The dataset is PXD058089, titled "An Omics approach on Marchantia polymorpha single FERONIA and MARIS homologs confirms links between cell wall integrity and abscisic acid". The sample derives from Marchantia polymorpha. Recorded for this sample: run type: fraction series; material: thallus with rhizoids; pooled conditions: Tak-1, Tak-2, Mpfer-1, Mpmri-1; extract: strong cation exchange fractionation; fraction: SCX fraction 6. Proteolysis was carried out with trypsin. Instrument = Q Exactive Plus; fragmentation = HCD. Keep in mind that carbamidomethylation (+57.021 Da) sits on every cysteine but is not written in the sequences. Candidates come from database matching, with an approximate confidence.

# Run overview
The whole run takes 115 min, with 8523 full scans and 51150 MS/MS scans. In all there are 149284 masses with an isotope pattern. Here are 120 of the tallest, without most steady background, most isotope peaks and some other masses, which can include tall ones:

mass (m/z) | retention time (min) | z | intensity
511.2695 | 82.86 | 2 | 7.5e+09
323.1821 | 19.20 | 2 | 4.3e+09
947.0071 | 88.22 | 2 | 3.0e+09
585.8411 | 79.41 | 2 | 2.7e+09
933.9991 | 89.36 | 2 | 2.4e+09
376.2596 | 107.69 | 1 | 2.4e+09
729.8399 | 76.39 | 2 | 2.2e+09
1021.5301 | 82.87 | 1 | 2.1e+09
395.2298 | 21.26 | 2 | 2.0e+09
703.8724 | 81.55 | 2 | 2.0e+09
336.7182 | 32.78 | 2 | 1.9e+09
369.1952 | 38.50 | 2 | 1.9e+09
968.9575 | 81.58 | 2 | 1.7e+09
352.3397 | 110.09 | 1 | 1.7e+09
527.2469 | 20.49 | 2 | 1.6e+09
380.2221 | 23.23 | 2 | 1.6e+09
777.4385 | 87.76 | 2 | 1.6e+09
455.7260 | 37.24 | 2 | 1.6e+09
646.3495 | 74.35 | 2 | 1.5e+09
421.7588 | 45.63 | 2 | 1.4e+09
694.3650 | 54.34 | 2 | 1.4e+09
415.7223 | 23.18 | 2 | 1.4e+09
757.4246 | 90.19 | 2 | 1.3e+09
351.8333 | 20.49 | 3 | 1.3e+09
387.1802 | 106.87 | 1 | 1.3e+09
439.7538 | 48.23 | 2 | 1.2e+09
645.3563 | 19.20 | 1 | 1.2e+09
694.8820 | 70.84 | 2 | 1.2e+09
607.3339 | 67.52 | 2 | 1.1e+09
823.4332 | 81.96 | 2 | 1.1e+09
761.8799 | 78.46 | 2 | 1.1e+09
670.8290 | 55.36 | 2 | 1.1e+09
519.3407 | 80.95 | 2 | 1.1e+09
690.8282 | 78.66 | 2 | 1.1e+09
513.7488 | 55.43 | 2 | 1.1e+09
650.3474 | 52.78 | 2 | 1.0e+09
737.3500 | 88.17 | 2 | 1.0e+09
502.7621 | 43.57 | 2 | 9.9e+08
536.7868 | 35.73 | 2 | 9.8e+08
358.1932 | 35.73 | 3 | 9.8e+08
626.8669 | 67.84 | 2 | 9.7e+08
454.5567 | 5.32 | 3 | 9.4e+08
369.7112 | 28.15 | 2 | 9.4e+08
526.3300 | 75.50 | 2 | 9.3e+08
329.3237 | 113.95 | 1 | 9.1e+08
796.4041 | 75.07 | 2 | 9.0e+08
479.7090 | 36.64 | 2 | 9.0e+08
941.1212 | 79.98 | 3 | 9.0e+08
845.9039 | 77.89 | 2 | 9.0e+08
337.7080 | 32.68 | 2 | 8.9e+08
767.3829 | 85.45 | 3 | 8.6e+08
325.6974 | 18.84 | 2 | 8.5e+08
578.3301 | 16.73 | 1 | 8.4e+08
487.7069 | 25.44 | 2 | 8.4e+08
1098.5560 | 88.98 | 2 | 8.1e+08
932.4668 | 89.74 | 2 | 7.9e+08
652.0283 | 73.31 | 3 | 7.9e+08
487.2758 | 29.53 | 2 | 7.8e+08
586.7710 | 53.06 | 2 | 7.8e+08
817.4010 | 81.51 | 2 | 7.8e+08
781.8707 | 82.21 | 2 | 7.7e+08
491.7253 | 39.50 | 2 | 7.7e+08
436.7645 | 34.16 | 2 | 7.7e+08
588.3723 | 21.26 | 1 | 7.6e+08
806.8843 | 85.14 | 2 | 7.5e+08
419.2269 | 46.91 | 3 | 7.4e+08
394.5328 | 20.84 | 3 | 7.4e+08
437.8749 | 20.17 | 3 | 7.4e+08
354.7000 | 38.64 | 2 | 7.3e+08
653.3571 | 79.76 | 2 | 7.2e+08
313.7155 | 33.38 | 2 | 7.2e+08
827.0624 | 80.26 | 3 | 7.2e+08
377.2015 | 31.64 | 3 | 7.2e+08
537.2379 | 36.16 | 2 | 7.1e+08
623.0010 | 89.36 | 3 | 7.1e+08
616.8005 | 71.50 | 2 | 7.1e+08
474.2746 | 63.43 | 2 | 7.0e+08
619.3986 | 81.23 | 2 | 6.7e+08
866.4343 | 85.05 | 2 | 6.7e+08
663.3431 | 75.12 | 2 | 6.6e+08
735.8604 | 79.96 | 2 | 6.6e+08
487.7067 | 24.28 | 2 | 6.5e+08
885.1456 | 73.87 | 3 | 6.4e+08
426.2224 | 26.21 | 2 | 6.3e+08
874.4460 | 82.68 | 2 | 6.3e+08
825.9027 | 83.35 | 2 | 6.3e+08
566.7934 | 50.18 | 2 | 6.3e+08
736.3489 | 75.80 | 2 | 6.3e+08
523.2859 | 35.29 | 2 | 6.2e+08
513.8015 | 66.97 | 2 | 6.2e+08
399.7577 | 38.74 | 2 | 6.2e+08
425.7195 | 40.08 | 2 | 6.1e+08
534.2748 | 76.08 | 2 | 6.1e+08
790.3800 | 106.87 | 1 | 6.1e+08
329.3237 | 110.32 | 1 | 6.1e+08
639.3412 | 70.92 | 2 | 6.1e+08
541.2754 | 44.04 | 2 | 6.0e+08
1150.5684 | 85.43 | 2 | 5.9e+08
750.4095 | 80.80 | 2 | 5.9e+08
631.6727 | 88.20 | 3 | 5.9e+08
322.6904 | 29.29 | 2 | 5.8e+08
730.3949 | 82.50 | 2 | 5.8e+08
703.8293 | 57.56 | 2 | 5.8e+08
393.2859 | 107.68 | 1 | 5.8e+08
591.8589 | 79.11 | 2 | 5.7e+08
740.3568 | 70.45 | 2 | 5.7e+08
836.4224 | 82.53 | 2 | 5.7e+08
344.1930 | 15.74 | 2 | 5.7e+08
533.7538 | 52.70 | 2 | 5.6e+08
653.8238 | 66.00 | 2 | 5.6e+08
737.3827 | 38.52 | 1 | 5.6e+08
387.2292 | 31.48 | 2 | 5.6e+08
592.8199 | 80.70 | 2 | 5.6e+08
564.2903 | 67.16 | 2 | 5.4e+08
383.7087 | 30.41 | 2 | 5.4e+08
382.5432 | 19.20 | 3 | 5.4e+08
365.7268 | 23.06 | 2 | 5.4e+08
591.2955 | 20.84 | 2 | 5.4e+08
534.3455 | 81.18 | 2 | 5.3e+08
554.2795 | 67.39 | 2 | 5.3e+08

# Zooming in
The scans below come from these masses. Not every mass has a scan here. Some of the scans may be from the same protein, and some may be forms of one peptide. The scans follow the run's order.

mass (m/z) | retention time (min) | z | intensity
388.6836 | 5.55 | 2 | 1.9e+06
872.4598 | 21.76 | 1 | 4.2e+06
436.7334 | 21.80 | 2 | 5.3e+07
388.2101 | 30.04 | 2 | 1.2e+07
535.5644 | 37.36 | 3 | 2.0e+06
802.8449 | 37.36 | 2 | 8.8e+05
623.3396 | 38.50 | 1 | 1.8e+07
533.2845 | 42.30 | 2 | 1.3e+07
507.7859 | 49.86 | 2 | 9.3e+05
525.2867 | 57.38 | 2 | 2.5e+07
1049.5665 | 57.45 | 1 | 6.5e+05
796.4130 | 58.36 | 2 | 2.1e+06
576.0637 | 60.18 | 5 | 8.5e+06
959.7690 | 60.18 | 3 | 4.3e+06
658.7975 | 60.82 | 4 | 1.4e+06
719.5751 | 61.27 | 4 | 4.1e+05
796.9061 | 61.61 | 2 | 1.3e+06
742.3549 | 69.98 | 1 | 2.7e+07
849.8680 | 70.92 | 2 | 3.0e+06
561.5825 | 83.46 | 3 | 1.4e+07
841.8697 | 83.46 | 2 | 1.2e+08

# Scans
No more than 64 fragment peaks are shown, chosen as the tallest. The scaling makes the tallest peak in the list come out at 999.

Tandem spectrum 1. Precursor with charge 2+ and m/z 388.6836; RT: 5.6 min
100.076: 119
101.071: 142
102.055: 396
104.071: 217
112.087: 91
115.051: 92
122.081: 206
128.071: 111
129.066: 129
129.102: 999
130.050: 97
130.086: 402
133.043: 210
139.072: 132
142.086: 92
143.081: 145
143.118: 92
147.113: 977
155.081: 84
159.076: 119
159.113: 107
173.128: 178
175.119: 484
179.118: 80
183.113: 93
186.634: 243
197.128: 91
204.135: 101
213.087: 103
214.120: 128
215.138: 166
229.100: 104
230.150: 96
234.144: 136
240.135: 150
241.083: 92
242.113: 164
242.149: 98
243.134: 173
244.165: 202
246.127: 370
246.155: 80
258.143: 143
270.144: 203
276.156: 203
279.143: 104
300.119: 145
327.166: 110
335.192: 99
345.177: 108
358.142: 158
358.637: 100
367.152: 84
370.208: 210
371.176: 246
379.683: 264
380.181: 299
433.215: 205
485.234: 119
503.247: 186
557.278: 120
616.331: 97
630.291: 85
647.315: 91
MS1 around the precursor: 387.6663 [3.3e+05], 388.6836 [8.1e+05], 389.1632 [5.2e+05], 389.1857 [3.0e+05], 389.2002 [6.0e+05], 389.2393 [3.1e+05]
Assignments: nothing assigned
Ranked matches: unknown

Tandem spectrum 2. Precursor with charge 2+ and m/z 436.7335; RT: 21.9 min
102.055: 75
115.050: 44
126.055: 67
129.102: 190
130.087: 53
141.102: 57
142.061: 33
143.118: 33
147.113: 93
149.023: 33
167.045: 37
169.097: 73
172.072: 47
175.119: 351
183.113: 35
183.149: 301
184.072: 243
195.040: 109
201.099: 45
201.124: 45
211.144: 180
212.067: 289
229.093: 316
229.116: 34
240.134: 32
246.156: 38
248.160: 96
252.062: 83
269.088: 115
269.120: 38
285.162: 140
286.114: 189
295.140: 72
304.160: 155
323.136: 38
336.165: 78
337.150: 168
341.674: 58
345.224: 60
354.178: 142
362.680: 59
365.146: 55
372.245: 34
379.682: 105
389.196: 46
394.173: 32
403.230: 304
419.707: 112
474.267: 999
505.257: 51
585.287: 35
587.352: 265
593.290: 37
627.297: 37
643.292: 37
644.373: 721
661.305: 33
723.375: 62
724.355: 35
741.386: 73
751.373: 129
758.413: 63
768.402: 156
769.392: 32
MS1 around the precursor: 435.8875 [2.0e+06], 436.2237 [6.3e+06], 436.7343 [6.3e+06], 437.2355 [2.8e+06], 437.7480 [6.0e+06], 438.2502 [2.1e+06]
Assignments: {"175.119": "y1", "304.160": "y2", "403.230": "y3", "474.267": "y4", "587.352": "y5", "644.373": "y6", "758.413": "y7", "229.093": "b2", "286.114": "b3", "741.386": "y7-17", "212.067": "b2-17", "269.088": "b3-17", "201.099": "a2", "172.072": "int NG", "201.124": "int VE-28", "229.116": "int VE", "102.055": "immonium E"}
Ranked matches:
1) NNGLAVER (prob. 99%)
From: DNA/RNA-binding protein Alba-like domain-containing protein (AXG93_1660s1310, A0A176VSQ9)

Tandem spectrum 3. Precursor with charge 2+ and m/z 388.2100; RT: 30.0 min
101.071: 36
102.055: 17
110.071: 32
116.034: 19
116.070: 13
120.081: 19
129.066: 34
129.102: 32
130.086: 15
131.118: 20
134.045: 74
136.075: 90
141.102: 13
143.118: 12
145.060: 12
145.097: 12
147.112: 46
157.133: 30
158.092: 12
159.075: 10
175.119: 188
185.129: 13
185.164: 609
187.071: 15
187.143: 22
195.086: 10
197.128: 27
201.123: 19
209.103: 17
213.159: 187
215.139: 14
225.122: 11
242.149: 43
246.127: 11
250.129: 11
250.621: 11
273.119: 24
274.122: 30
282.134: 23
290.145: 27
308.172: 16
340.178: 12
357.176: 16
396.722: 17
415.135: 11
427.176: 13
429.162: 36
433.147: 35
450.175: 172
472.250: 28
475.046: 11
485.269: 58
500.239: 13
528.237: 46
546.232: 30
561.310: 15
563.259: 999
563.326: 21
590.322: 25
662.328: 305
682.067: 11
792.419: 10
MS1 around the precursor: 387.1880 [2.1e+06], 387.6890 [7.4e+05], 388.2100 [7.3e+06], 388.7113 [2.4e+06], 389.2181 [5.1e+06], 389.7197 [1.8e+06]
Assignments: nothing assigned
Ranked matches: unidentified

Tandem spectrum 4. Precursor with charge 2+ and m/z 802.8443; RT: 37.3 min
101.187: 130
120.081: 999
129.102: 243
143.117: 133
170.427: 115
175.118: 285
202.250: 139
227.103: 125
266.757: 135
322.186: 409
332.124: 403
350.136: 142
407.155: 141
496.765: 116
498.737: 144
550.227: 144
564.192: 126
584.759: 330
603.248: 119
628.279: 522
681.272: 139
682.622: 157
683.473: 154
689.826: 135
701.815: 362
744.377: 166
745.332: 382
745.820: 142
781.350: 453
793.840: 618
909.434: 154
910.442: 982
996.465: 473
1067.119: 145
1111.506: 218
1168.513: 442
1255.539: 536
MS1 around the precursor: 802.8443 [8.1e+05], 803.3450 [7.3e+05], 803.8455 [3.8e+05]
Assignments: {"175.118": "y1", "322.186": "y2", "781.350": "y6", "909.434": "y7", "996.465": "y8", "498.737": "y8^2", "1111.506": "y9", "1168.513": "y10", "584.759": "y10^2", "1255.539": "y11", "628.279": "y11^2", "701.815": "y12^2", "745.332": "y13^2", "350.136": "b3", "332.124": "b3-18", "793.840": "precursor-18^2", "407.155": "int FSGD", "120.081": "immonium F"}
Ranked matches:
1) DSFSGDSKNESEFR (prob. 99%)
From: Uncharacterized protein (AXG93_2402s1210, A0A176VUU0)

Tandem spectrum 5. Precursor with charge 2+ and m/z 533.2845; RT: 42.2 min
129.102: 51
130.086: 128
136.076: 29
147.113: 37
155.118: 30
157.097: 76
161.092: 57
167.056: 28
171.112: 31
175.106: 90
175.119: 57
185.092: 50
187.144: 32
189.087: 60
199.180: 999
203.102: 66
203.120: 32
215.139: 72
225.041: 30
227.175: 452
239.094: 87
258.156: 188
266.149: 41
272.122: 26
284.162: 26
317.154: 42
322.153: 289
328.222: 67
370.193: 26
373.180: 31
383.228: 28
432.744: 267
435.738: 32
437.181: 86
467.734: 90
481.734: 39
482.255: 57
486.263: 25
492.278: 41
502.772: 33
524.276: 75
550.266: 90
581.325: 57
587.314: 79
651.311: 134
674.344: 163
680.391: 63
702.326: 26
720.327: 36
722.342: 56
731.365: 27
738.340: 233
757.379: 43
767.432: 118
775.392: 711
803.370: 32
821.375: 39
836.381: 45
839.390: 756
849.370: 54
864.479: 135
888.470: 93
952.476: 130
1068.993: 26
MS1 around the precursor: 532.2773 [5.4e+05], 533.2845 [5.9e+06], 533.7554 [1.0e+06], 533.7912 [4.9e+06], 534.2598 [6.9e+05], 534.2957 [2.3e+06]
Assignments: {"175.119": "y1", "322.153": "y2", "437.181": "y3", "550.266": "y4", "651.311": "y5", "738.340": "y6", "839.390": "y7", "952.476": "y8", "227.175": "b2", "328.222": "b3", "258.156": "y2-64", "373.180": "y3-64", "486.263": "y4-64", "587.314": "y5-64", "317.154": "y5-18^2", "674.344": "y6-64", "720.327": "y6-18", "775.392": "y7-64", "821.375": "y7-18", "467.734": "y8-18^2", "199.180": "a2", "524.276": "precursor-18^2", "161.092": "int TS-28", "187.144": "int LT-28", "189.087": "int TS", "215.139": "int LT"}
Ranked matches:
1) ILTSTIDM[Oxidation]R (prob. 99%)
From: DNA/RNA-binding protein Alba-like domain-containing protein (AXG93_1660s1310, A0A176VSQ9)

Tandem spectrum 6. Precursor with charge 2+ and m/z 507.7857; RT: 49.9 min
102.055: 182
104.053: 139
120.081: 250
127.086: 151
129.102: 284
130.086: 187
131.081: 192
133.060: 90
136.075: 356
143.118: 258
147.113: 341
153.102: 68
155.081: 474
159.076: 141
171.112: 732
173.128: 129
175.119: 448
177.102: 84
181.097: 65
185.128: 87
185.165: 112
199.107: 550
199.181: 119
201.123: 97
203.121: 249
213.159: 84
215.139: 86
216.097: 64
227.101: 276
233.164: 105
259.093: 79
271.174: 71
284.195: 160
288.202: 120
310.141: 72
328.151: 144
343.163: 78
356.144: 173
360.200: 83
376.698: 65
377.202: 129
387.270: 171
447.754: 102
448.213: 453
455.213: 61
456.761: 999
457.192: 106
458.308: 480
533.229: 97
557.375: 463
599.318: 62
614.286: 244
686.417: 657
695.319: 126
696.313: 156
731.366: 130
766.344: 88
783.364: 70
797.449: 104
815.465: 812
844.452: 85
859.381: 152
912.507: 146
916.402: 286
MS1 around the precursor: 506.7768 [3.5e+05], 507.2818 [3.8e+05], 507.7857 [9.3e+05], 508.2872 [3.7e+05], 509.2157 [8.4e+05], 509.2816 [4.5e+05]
Assignments: {"175.119": "y1", "288.202": "y2", "387.270": "y3", "458.308": "y4", "557.375": "y5", "686.417": "y6", "815.465": "y7", "912.507": "y8", "456.761": "y8^2", "199.107": "b2", "328.151": "b3", "457.192": "b4", "271.174": "y2-17", "797.449": "y7-18", "447.754": "y8-18^2", "181.097": "b2-18", "310.141": "b3-18", "171.112": "a2", "185.165": "int VL-28", "213.159": "int VL", "227.101": "int PE", "259.093": "int EE", "284.195": "int AVL", "356.144": "int PEE", "455.213": "int PEEV", "102.055": "immonium E"}
Ranked matches:
1) TPEEVAVLR as its M+1 isotope (prob. 99%)
From: Brix domain-containing protein (Mp_6g06030, A0AAF6BP19)

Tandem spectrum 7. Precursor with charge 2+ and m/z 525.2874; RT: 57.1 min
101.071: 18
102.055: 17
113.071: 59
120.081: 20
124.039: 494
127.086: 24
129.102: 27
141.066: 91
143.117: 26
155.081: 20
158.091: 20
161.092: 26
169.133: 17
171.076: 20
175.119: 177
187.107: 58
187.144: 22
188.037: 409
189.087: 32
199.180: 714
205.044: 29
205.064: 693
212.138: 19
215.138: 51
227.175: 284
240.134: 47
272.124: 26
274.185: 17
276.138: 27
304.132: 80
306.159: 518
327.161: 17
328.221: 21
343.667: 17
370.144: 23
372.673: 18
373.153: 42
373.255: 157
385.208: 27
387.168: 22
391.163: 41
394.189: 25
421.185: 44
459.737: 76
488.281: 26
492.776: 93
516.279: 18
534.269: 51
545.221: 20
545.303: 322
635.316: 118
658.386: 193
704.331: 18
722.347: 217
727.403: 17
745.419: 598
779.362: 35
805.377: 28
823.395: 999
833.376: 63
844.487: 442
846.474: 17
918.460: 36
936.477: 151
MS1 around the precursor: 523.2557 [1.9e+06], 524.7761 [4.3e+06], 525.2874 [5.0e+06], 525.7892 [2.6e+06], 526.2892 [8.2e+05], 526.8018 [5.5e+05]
Relative to scan 5, the neutral mass is about 15.99 Da lighter. Recurring here: scan 5's b2, b3 and y1. Moved by the same mass: scan 5's y2 to 306.159, y3 to 421.185, y4 to 534.269, y5 to 635.316, y6 to 722.347.
Assignments: {"175.119": "y1", "306.159": "y2", "421.185": "y3", "534.269": "y4", "635.316": "y5", "722.347": "y6", "823.395": "y7", "936.477": "y8", "227.175": "b2", "328.221": "b3", "158.091": "y1-17", "704.331": "y6-18", "918.460": "y8-18", "459.737": "y8-18^2", "199.180": "a2", "516.279": "precursor-18^2", "161.092": "int TS-28", "171.076": "int TS-18", "187.144": "int LT-28", "189.087": "int TS", "215.138": "int LT"}
Ranked matches:
1) ILTSTIDMR (prob. 99%)
From: DNA/RNA-binding protein Alba-like domain-containing protein (AXG93_1660s1310, A0A176VSQ9)
Looks chimeric with: GM[Oxidation]VSIGDVVR, charge 2, m/z 524.78; its peaks: b2 205.064, y2 274.185, b3 304.132, y3 373.255, b4 391.163, y4 488.281, y5 545.303, y6 658.386, y7 745.419, y8 844.487

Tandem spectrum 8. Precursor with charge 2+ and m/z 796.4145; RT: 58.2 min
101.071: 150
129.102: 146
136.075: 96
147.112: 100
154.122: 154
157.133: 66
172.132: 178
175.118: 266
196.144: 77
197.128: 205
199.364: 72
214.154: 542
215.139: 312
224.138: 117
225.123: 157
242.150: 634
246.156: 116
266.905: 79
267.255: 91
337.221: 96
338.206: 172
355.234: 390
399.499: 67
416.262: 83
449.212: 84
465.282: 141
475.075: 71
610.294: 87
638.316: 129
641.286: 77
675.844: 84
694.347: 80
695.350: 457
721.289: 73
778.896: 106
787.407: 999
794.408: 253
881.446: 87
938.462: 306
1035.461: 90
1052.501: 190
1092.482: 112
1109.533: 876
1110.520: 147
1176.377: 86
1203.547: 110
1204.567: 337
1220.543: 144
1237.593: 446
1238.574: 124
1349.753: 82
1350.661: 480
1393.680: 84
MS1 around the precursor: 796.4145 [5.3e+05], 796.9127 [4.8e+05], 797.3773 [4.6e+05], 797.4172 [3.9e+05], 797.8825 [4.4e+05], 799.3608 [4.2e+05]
Assignments: {"175.118": "y1", "638.316": "y5", "695.350": "y6", "794.408": "y7", "881.446": "y8", "938.462": "y9", "1052.501": "y10", "1109.533": "y11", "1237.593": "y12", "1350.661": "y13", "675.844": "y13^2", "242.150": "b2", "355.234": "b3", "1220.543": "y12-17", "610.294": "y12-18^2", "224.138": "b2-18", "225.123": "b2-17", "337.221": "b3-18", "338.206": "b3-17", "465.282": "b4-18", "694.347": "b7-17", "101.071": "a1", "214.154": "a2", "787.407": "precursor-18^2", "136.075": "immonium Y"}
Ranked matches:
1) QLLQGNGSVGSNYVR (prob. 99%)
From: DFDF domain-containing protein (AXG93_2116s1060, A0A176VMD4)

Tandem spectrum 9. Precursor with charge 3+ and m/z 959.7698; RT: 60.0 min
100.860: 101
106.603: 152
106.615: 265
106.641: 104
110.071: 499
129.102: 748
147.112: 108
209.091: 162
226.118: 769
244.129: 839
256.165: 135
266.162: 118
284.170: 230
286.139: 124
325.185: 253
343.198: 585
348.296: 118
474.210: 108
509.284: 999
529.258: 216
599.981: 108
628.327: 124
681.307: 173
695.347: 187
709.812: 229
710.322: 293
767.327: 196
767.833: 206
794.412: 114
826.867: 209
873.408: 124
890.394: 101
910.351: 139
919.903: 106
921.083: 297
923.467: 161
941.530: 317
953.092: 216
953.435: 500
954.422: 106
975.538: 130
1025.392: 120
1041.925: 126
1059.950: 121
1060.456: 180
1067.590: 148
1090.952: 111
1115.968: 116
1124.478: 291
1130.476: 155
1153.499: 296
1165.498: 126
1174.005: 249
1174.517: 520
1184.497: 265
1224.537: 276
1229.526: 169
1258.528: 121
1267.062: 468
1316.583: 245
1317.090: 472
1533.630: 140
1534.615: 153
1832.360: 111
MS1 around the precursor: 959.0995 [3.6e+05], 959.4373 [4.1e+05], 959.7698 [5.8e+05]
Assignments: {"147.112": "y1", "284.170": "y2", "509.284": "y5", "695.347": "y7", "794.412": "y8", "923.467": "y9", "1153.499": "y11", "1224.537": "y12", "681.307": "y13^2", "709.812": "y14^2", "1533.630": "y15", "767.327": "y15^2", "873.408": "y17^2", "1059.950": "y20^2", "1124.478": "y21^2", "1174.005": "y22^2", "1267.062": "y24^2", "1316.583": "y25^2", "244.129": "b2", "343.198": "b3", "529.258": "b5", "628.327": "b6", "1130.476": "b10", "1090.952": "b20^2", "129.102": "y1-18", "266.162": "y2-18", "1115.968": "y21-17^2", "1165.498": "y22-17^2", "1229.526": "y23-18^2", "1258.528": "y24-17^2", "226.118": "b2-18", "325.185": "b3-18", "953.092": "precursor-18^3", "953.435": "precursor-17^3", "286.139": "int VGE", "110.071": "immonium H", "767.833": "y15^2 iso1", "1060.456": "y20^2 iso1", "1317.090": "y25^2 iso1"}
Ranked matches:
1) DKVGEVEEEDVIDGHADDEVADGPAHK as its M+2 isotope (prob. 99%)
From: DFDF domain-containing protein (AXG93_2116s1060, A0A176VMD4)

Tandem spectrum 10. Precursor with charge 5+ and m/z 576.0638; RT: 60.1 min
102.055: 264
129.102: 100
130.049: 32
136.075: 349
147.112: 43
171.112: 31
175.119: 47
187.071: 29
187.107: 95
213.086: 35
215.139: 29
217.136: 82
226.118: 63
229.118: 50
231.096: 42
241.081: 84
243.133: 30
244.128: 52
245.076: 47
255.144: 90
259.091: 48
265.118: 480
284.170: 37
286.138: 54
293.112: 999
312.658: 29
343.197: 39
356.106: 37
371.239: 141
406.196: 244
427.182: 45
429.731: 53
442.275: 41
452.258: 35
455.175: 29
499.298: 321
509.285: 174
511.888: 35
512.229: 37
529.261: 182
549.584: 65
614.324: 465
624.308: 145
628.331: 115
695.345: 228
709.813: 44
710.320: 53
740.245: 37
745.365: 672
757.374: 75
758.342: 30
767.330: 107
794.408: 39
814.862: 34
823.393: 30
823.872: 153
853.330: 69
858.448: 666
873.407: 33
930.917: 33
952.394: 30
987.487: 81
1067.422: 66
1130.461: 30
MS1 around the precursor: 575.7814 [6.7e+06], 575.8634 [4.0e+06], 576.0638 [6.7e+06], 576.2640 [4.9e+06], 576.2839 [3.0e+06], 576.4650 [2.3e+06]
Assignments: {"147.112": "y1", "284.170": "y2", "452.258": "y4", "509.285": "y5", "255.144": "y5^2", "624.308": "y6", "312.658": "y6^2", "695.345": "y7", "794.408": "y8", "709.813": "y14^2", "767.330": "y15^2", "511.888": "y15^3", "823.872": "y16^2", "549.584": "y16^3", "873.407": "y17^2", "930.917": "y18^2", "244.128": "b2", "343.197": "b3", "529.261": "b5", "628.331": "b6", "757.374": "b7", "129.102": "y1-18", "814.862": "y16-18^2", "226.118": "b2-18", "512.229": "b5-17", "286.138": "int VGE", "102.055": "immonium E", "710.320": "y14^2 iso1"}
Ranked matches:
1) DKVGEVEEEDVIDGHADDEVADGPAHK as its M+1 isotope (prob. 99%)
From: DFDF domain-containing protein (AXG93_2116s1060, A0A176VMD4)

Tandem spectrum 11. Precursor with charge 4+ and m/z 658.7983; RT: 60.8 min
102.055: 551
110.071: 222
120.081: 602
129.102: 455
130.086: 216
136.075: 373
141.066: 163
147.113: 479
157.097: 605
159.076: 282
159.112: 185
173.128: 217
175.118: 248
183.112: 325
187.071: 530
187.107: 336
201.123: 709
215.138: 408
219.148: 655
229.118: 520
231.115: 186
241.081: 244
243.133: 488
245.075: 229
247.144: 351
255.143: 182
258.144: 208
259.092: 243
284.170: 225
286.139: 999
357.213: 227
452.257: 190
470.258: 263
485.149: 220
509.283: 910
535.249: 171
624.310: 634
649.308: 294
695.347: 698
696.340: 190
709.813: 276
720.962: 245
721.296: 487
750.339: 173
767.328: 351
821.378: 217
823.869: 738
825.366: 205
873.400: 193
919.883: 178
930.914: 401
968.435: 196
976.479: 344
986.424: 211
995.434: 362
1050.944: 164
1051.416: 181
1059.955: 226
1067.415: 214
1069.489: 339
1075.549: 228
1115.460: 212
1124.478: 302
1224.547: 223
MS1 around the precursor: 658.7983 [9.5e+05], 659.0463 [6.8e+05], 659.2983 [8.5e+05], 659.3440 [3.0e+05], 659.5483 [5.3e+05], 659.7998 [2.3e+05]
Assignments: {"147.113": "y1", "284.170": "y2", "452.257": "y4", "509.283": "y5", "255.143": "y5^2", "624.310": "y6", "695.347": "y7", "1224.547": "y12", "709.813": "y14^2", "767.328": "y15^2", "823.869": "y16^2", "873.400": "y17^2", "930.914": "y18^2", "995.434": "y19^2", "1059.955": "y20^2", "1124.478": "y21^2", "157.097": "b2", "286.139": "b3", "986.424": "b9", "919.883": "b17^2", "130.086": "y1-17", "1050.944": "y20-18^2", "1115.460": "y21-18^2", "129.102": "a2", "258.144": "a3", "159.076": "int GE-28", "187.071": "int GE", "201.123": "int EV-28", "229.118": "int EV", "241.081": "int EE-18", "245.075": "int ED", "259.092": "int EE", "102.055": "immonium E", "110.071": "immonium H"}
Ranked matches:
1) VGEVEEEDVIDGHADDEVADGPAHK (prob. 99%)
From: DFDF domain-containing protein (AXG93_2116s1060, A0A176VMD4)

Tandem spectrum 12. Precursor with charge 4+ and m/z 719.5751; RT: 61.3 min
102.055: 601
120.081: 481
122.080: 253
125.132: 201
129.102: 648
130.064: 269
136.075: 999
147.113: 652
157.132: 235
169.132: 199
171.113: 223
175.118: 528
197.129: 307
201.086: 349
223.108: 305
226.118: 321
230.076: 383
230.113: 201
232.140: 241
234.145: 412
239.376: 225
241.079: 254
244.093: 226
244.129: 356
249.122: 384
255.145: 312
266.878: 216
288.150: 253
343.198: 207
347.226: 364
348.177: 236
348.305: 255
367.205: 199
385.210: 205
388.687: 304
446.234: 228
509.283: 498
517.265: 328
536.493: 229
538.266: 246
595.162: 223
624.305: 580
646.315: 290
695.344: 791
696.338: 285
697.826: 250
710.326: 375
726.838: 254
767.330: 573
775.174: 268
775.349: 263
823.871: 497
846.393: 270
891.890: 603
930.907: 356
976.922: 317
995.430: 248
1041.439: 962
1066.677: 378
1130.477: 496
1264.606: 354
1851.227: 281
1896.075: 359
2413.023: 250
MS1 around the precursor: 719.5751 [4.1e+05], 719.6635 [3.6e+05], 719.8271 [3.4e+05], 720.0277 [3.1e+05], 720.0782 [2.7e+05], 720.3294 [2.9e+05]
Against scan 11, the neutral mass is about 243.11 Da heavier. Recurring here: scan 11's y5, y5^2, y6, y7, y15^2, y16^2, y18^2 and y19^2. Shifted by that mass, divided by the ion's charge: scan 11's b17^2 to 1041.439 (b19^2 here).
Assignments: {"147.113": "y1", "509.283": "y5", "255.145": "y5^2", "624.305": "y6", "695.344": "y7", "348.177": "y7^2", "767.330": "y15^2", "823.871": "y16^2", "930.907": "y18^2", "995.430": "y19^2", "244.129": "b2", "343.198": "b3", "1130.477": "b10", "976.922": "b18^2", "1041.439": "b19^2", "129.102": "y1-18", "226.118": "b2-18", "244.093": "int ADG", "385.210": "int VGEV", "102.055": "immonium E"}
Ranked matches:
1) DKVGEVEEEDVIDGHADDEVADGPAHK (prob. 99%)
From: DFDF domain-containing protein (AXG93_2116s1060, A0A176VMD4)

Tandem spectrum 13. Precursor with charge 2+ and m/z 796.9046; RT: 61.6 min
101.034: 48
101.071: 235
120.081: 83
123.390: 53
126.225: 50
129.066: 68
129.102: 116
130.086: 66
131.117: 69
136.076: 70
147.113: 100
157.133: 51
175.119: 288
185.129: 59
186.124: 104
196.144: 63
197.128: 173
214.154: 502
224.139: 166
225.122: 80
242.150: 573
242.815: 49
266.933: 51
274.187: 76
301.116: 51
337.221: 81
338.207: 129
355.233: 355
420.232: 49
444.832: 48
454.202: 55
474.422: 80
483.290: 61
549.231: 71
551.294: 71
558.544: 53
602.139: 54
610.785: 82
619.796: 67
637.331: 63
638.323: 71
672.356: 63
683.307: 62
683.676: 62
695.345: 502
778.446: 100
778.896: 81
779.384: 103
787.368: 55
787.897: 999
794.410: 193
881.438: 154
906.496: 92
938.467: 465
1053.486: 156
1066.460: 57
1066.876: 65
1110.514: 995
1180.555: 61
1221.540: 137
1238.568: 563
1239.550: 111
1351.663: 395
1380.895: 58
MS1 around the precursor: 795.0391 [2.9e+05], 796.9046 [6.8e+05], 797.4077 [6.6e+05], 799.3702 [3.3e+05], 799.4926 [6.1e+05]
Compared with scan 8, this peptide measures about 0.98 Da heavier. The peaks in common include that scan's b2, b3, y1, y5, y6, y7, y8 and y9. Shifted by that mass: scan 8's y10 to 1053.486, y11 to 1110.514, y12 to 1238.568, y13 to 1351.663.
Assignments: {"175.119": "y1", "274.187": "y2", "551.294": "y4", "638.323": "y5", "695.345": "y6", "794.410": "y7", "881.438": "y8", "938.467": "y9", "1053.486": "y10", "1110.514": "y11", "1238.568": "y12", "619.796": "y12^2", "1351.663": "y13", "242.150": "b2", "355.233": "b3", "483.290": "b4", "1221.540": "y12-17", "610.785": "y12-18^2", "224.139": "b2-18", "225.122": "b2-17", "337.221": "b3-18", "338.207": "b3-17", "637.331": "b6-18", "101.071": "a1", "214.154": "a2", "787.897": "precursor-18^2", "301.116": "int QGN[Deamidated]", "136.076": "immonium Y"}
Ranked matches:
1) QLLQGN[Deamidated]GSVGSNYVR (prob. 99%)
From: DFDF domain-containing protein (AXG93_2116s1060, A0A176VMD4)

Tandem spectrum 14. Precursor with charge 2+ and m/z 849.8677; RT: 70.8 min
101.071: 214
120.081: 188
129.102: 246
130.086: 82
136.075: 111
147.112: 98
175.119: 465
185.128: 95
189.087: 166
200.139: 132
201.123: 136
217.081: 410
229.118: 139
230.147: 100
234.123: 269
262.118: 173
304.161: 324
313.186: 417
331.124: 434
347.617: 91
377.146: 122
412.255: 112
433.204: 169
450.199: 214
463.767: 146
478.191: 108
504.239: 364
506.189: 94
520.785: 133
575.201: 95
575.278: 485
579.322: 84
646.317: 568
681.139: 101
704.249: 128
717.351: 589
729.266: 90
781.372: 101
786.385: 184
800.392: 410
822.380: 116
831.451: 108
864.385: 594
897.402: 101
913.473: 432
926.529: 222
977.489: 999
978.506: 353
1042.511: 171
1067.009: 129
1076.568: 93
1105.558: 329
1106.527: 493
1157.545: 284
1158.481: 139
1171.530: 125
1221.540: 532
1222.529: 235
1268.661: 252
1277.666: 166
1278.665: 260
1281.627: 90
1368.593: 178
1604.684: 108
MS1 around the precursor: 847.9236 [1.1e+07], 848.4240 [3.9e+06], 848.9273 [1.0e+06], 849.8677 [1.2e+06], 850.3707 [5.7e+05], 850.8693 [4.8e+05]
Assignments: {"175.119": "y1", "304.161": "y2", "433.204": "y3", "504.239": "y4", "575.278": "y5", "646.317": "y6", "717.351": "y7", "864.385": "y8", "1106.527": "y10", "1221.540": "y11", "1368.593": "y12", "217.081": "b2", "331.124": "b3", "478.191": "b4", "800.392": "y8-64", "913.473": "y9-64", "1042.511": "y10-64", "1157.545": "y11-64", "575.201": "b5-18", "704.249": "b6-18", "189.087": "a2", "450.199": "a4", "234.123": "int NF-28", "262.118": "int NF", "377.146": "int NFD", "506.189": "int ENFD", "120.081": "immonium F"}
Ranked matches:
1) SENFDELM[Oxidation]AAAAEER (prob. 99%)
From: DNA/RNA-binding protein Alba-like domain-containing protein (AXG93_1660s1310, A0A176VSQ9)

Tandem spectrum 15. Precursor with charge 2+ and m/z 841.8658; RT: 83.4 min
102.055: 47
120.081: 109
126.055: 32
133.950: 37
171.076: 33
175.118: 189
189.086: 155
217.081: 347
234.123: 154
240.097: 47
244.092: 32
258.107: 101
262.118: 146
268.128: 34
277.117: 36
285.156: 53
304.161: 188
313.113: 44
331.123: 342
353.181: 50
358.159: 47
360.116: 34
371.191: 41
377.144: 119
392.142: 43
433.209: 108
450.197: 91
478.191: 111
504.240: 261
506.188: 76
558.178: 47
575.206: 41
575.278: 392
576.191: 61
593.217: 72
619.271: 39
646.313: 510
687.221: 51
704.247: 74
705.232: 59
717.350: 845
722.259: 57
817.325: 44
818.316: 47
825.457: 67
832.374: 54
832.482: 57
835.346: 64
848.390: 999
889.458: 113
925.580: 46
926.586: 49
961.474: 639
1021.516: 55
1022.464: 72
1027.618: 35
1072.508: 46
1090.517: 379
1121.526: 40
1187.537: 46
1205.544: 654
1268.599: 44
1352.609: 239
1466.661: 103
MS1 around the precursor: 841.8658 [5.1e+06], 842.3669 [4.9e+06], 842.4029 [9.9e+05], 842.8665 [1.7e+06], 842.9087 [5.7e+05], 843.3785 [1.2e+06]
Relative to scan 14, this peptide measures about 16.00 Da lighter. Shared peaks include scan 14's b3, b4, y1, y2, y4, y5, y6 and y7. Moved by the same mass: scan 14's y8 to 848.390, y10 to 1090.517, y11 to 1205.544, y12 to 1352.609.
Assignments: {"175.118": "y1", "304.161": "y2", "504.240": "y4", "575.278": "y5", "646.313": "y6", "717.350": "y7", "848.390": "y8", "961.474": "y9", "1090.517": "y10", "1205.544": "y11", "1352.609": "y12", "1466.661": "y13", "217.081": "b2", "331.123": "b3", "478.191": "b4", "593.217": "b5", "722.259": "b6", "835.346": "b7", "1072.508": "y10-18", "1187.537": "y11-18", "313.113": "b3-18", "575.206": "b5-18", "576.191": "b5-17", "704.247": "b6-18", "705.232": "b6-17", "818.316": "b7-17", "189.086": "a2", "450.197": "a4", "234.123": "int NF-28", "244.092": "int EN", "262.118": "int NF", "285.156": "int AAAA", "358.159": "int DEL", "377.144": "int NFD", "392.142": "int FDE", "506.188": "int ENFD", "102.055": "immonium E", "120.081": "immonium F"}
Ranked matches:
1) SENFDELMAAAAEER (prob. 90%)
From: DNA/RNA-binding protein Alba-like domain-containing protein (AXG93_1660s1310, A0A176VSQ9)

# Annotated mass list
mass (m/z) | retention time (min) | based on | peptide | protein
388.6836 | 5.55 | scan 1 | unlabelled | -
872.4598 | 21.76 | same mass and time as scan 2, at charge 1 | NNGLAVER | DNA/RNA-binding protein Alba-like domain-containing protein (A0A176VSQ9)
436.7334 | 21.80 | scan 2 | NNGLAVER | DNA/RNA-binding protein Alba-like domain-containing protein (A0A176VSQ9)
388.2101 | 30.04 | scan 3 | unlabelled | -
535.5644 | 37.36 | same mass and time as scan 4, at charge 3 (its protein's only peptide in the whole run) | DSFSGDSKNESEFR | Uncharacterized protein (A0A176VUU0) (rests on one peptide)
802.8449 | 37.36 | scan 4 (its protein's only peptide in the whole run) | DSFSGDSKNESEFR | Uncharacterized protein (A0A176VUU0) (rests on one peptide)
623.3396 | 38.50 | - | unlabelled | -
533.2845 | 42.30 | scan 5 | ILTSTIDM[Oxidation]R | DNA/RNA-binding protein Alba-like domain-containing protein (A0A176VSQ9)
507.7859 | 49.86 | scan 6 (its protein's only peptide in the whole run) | TPEEVAVLR as its M+1 isotope | Brix domain-containing protein (A0AAF6BP19) (rests on one peptide)
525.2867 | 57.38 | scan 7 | ILTSTIDMR | DNA/RNA-binding protein Alba-like domain-containing protein (A0A176VSQ9)
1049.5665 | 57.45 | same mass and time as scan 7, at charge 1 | ILTSTIDMR | DNA/RNA-binding protein Alba-like domain-containing protein (A0A176VSQ9)
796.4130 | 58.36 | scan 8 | QLLQGNGSVGSNYVR | DFDF domain-containing protein (A0A176VMD4)
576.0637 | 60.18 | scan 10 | DKVGEVEEEDVIDGHADDEVADGPAHK as its M+1 isotope | DFDF domain-containing protein (A0A176VMD4)
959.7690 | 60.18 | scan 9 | DKVGEVEEEDVIDGHADDEVADGPAHK as its M+2 isotope | DFDF domain-containing protein (A0A176VMD4)
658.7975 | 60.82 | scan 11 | VGEVEEEDVIDGHADDEVADGPAHK | DFDF domain-containing protein (A0A176VMD4)
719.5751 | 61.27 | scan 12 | DKVGEVEEEDVIDGHADDEVADGPAHK | DFDF domain-containing protein (A0A176VMD4)
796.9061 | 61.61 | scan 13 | QLLQGN[Deamidated]GSVGSNYVR | DFDF domain-containing protein (A0A176VMD4)
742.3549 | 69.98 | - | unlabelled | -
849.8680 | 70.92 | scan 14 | SENFDELM[Oxidation]AAAAEER | DNA/RNA-binding protein Alba-like domain-containing protein (A0A176VSQ9)
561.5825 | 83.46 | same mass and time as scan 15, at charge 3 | SENFDELMAAAAEER | DNA/RNA-binding protein Alba-like domain-containing protein (A0A176VSQ9)
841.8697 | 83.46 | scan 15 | SENFDELMAAAAEER | DNA/RNA-binding protein Alba-like domain-containing protein (A0A176VSQ9)

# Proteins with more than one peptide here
- Scans 2, 5, 7, 14 and 15: 3 peptides of DNA/RNA-binding protein Alba-like domain-containing protein (AXG93_1660s1310, A0A176VSQ9). These scans cover residues 77-84, 86-94 and 114-128 of its 138 residues.
- Scans 8, 9, 10, 11, 12 and 13: 3 peptides of DFDF domain-containing protein (AXG93_2116s1060, A0A176VMD4). These scans cover residues 426-440 and 492-518 of its 617 residues.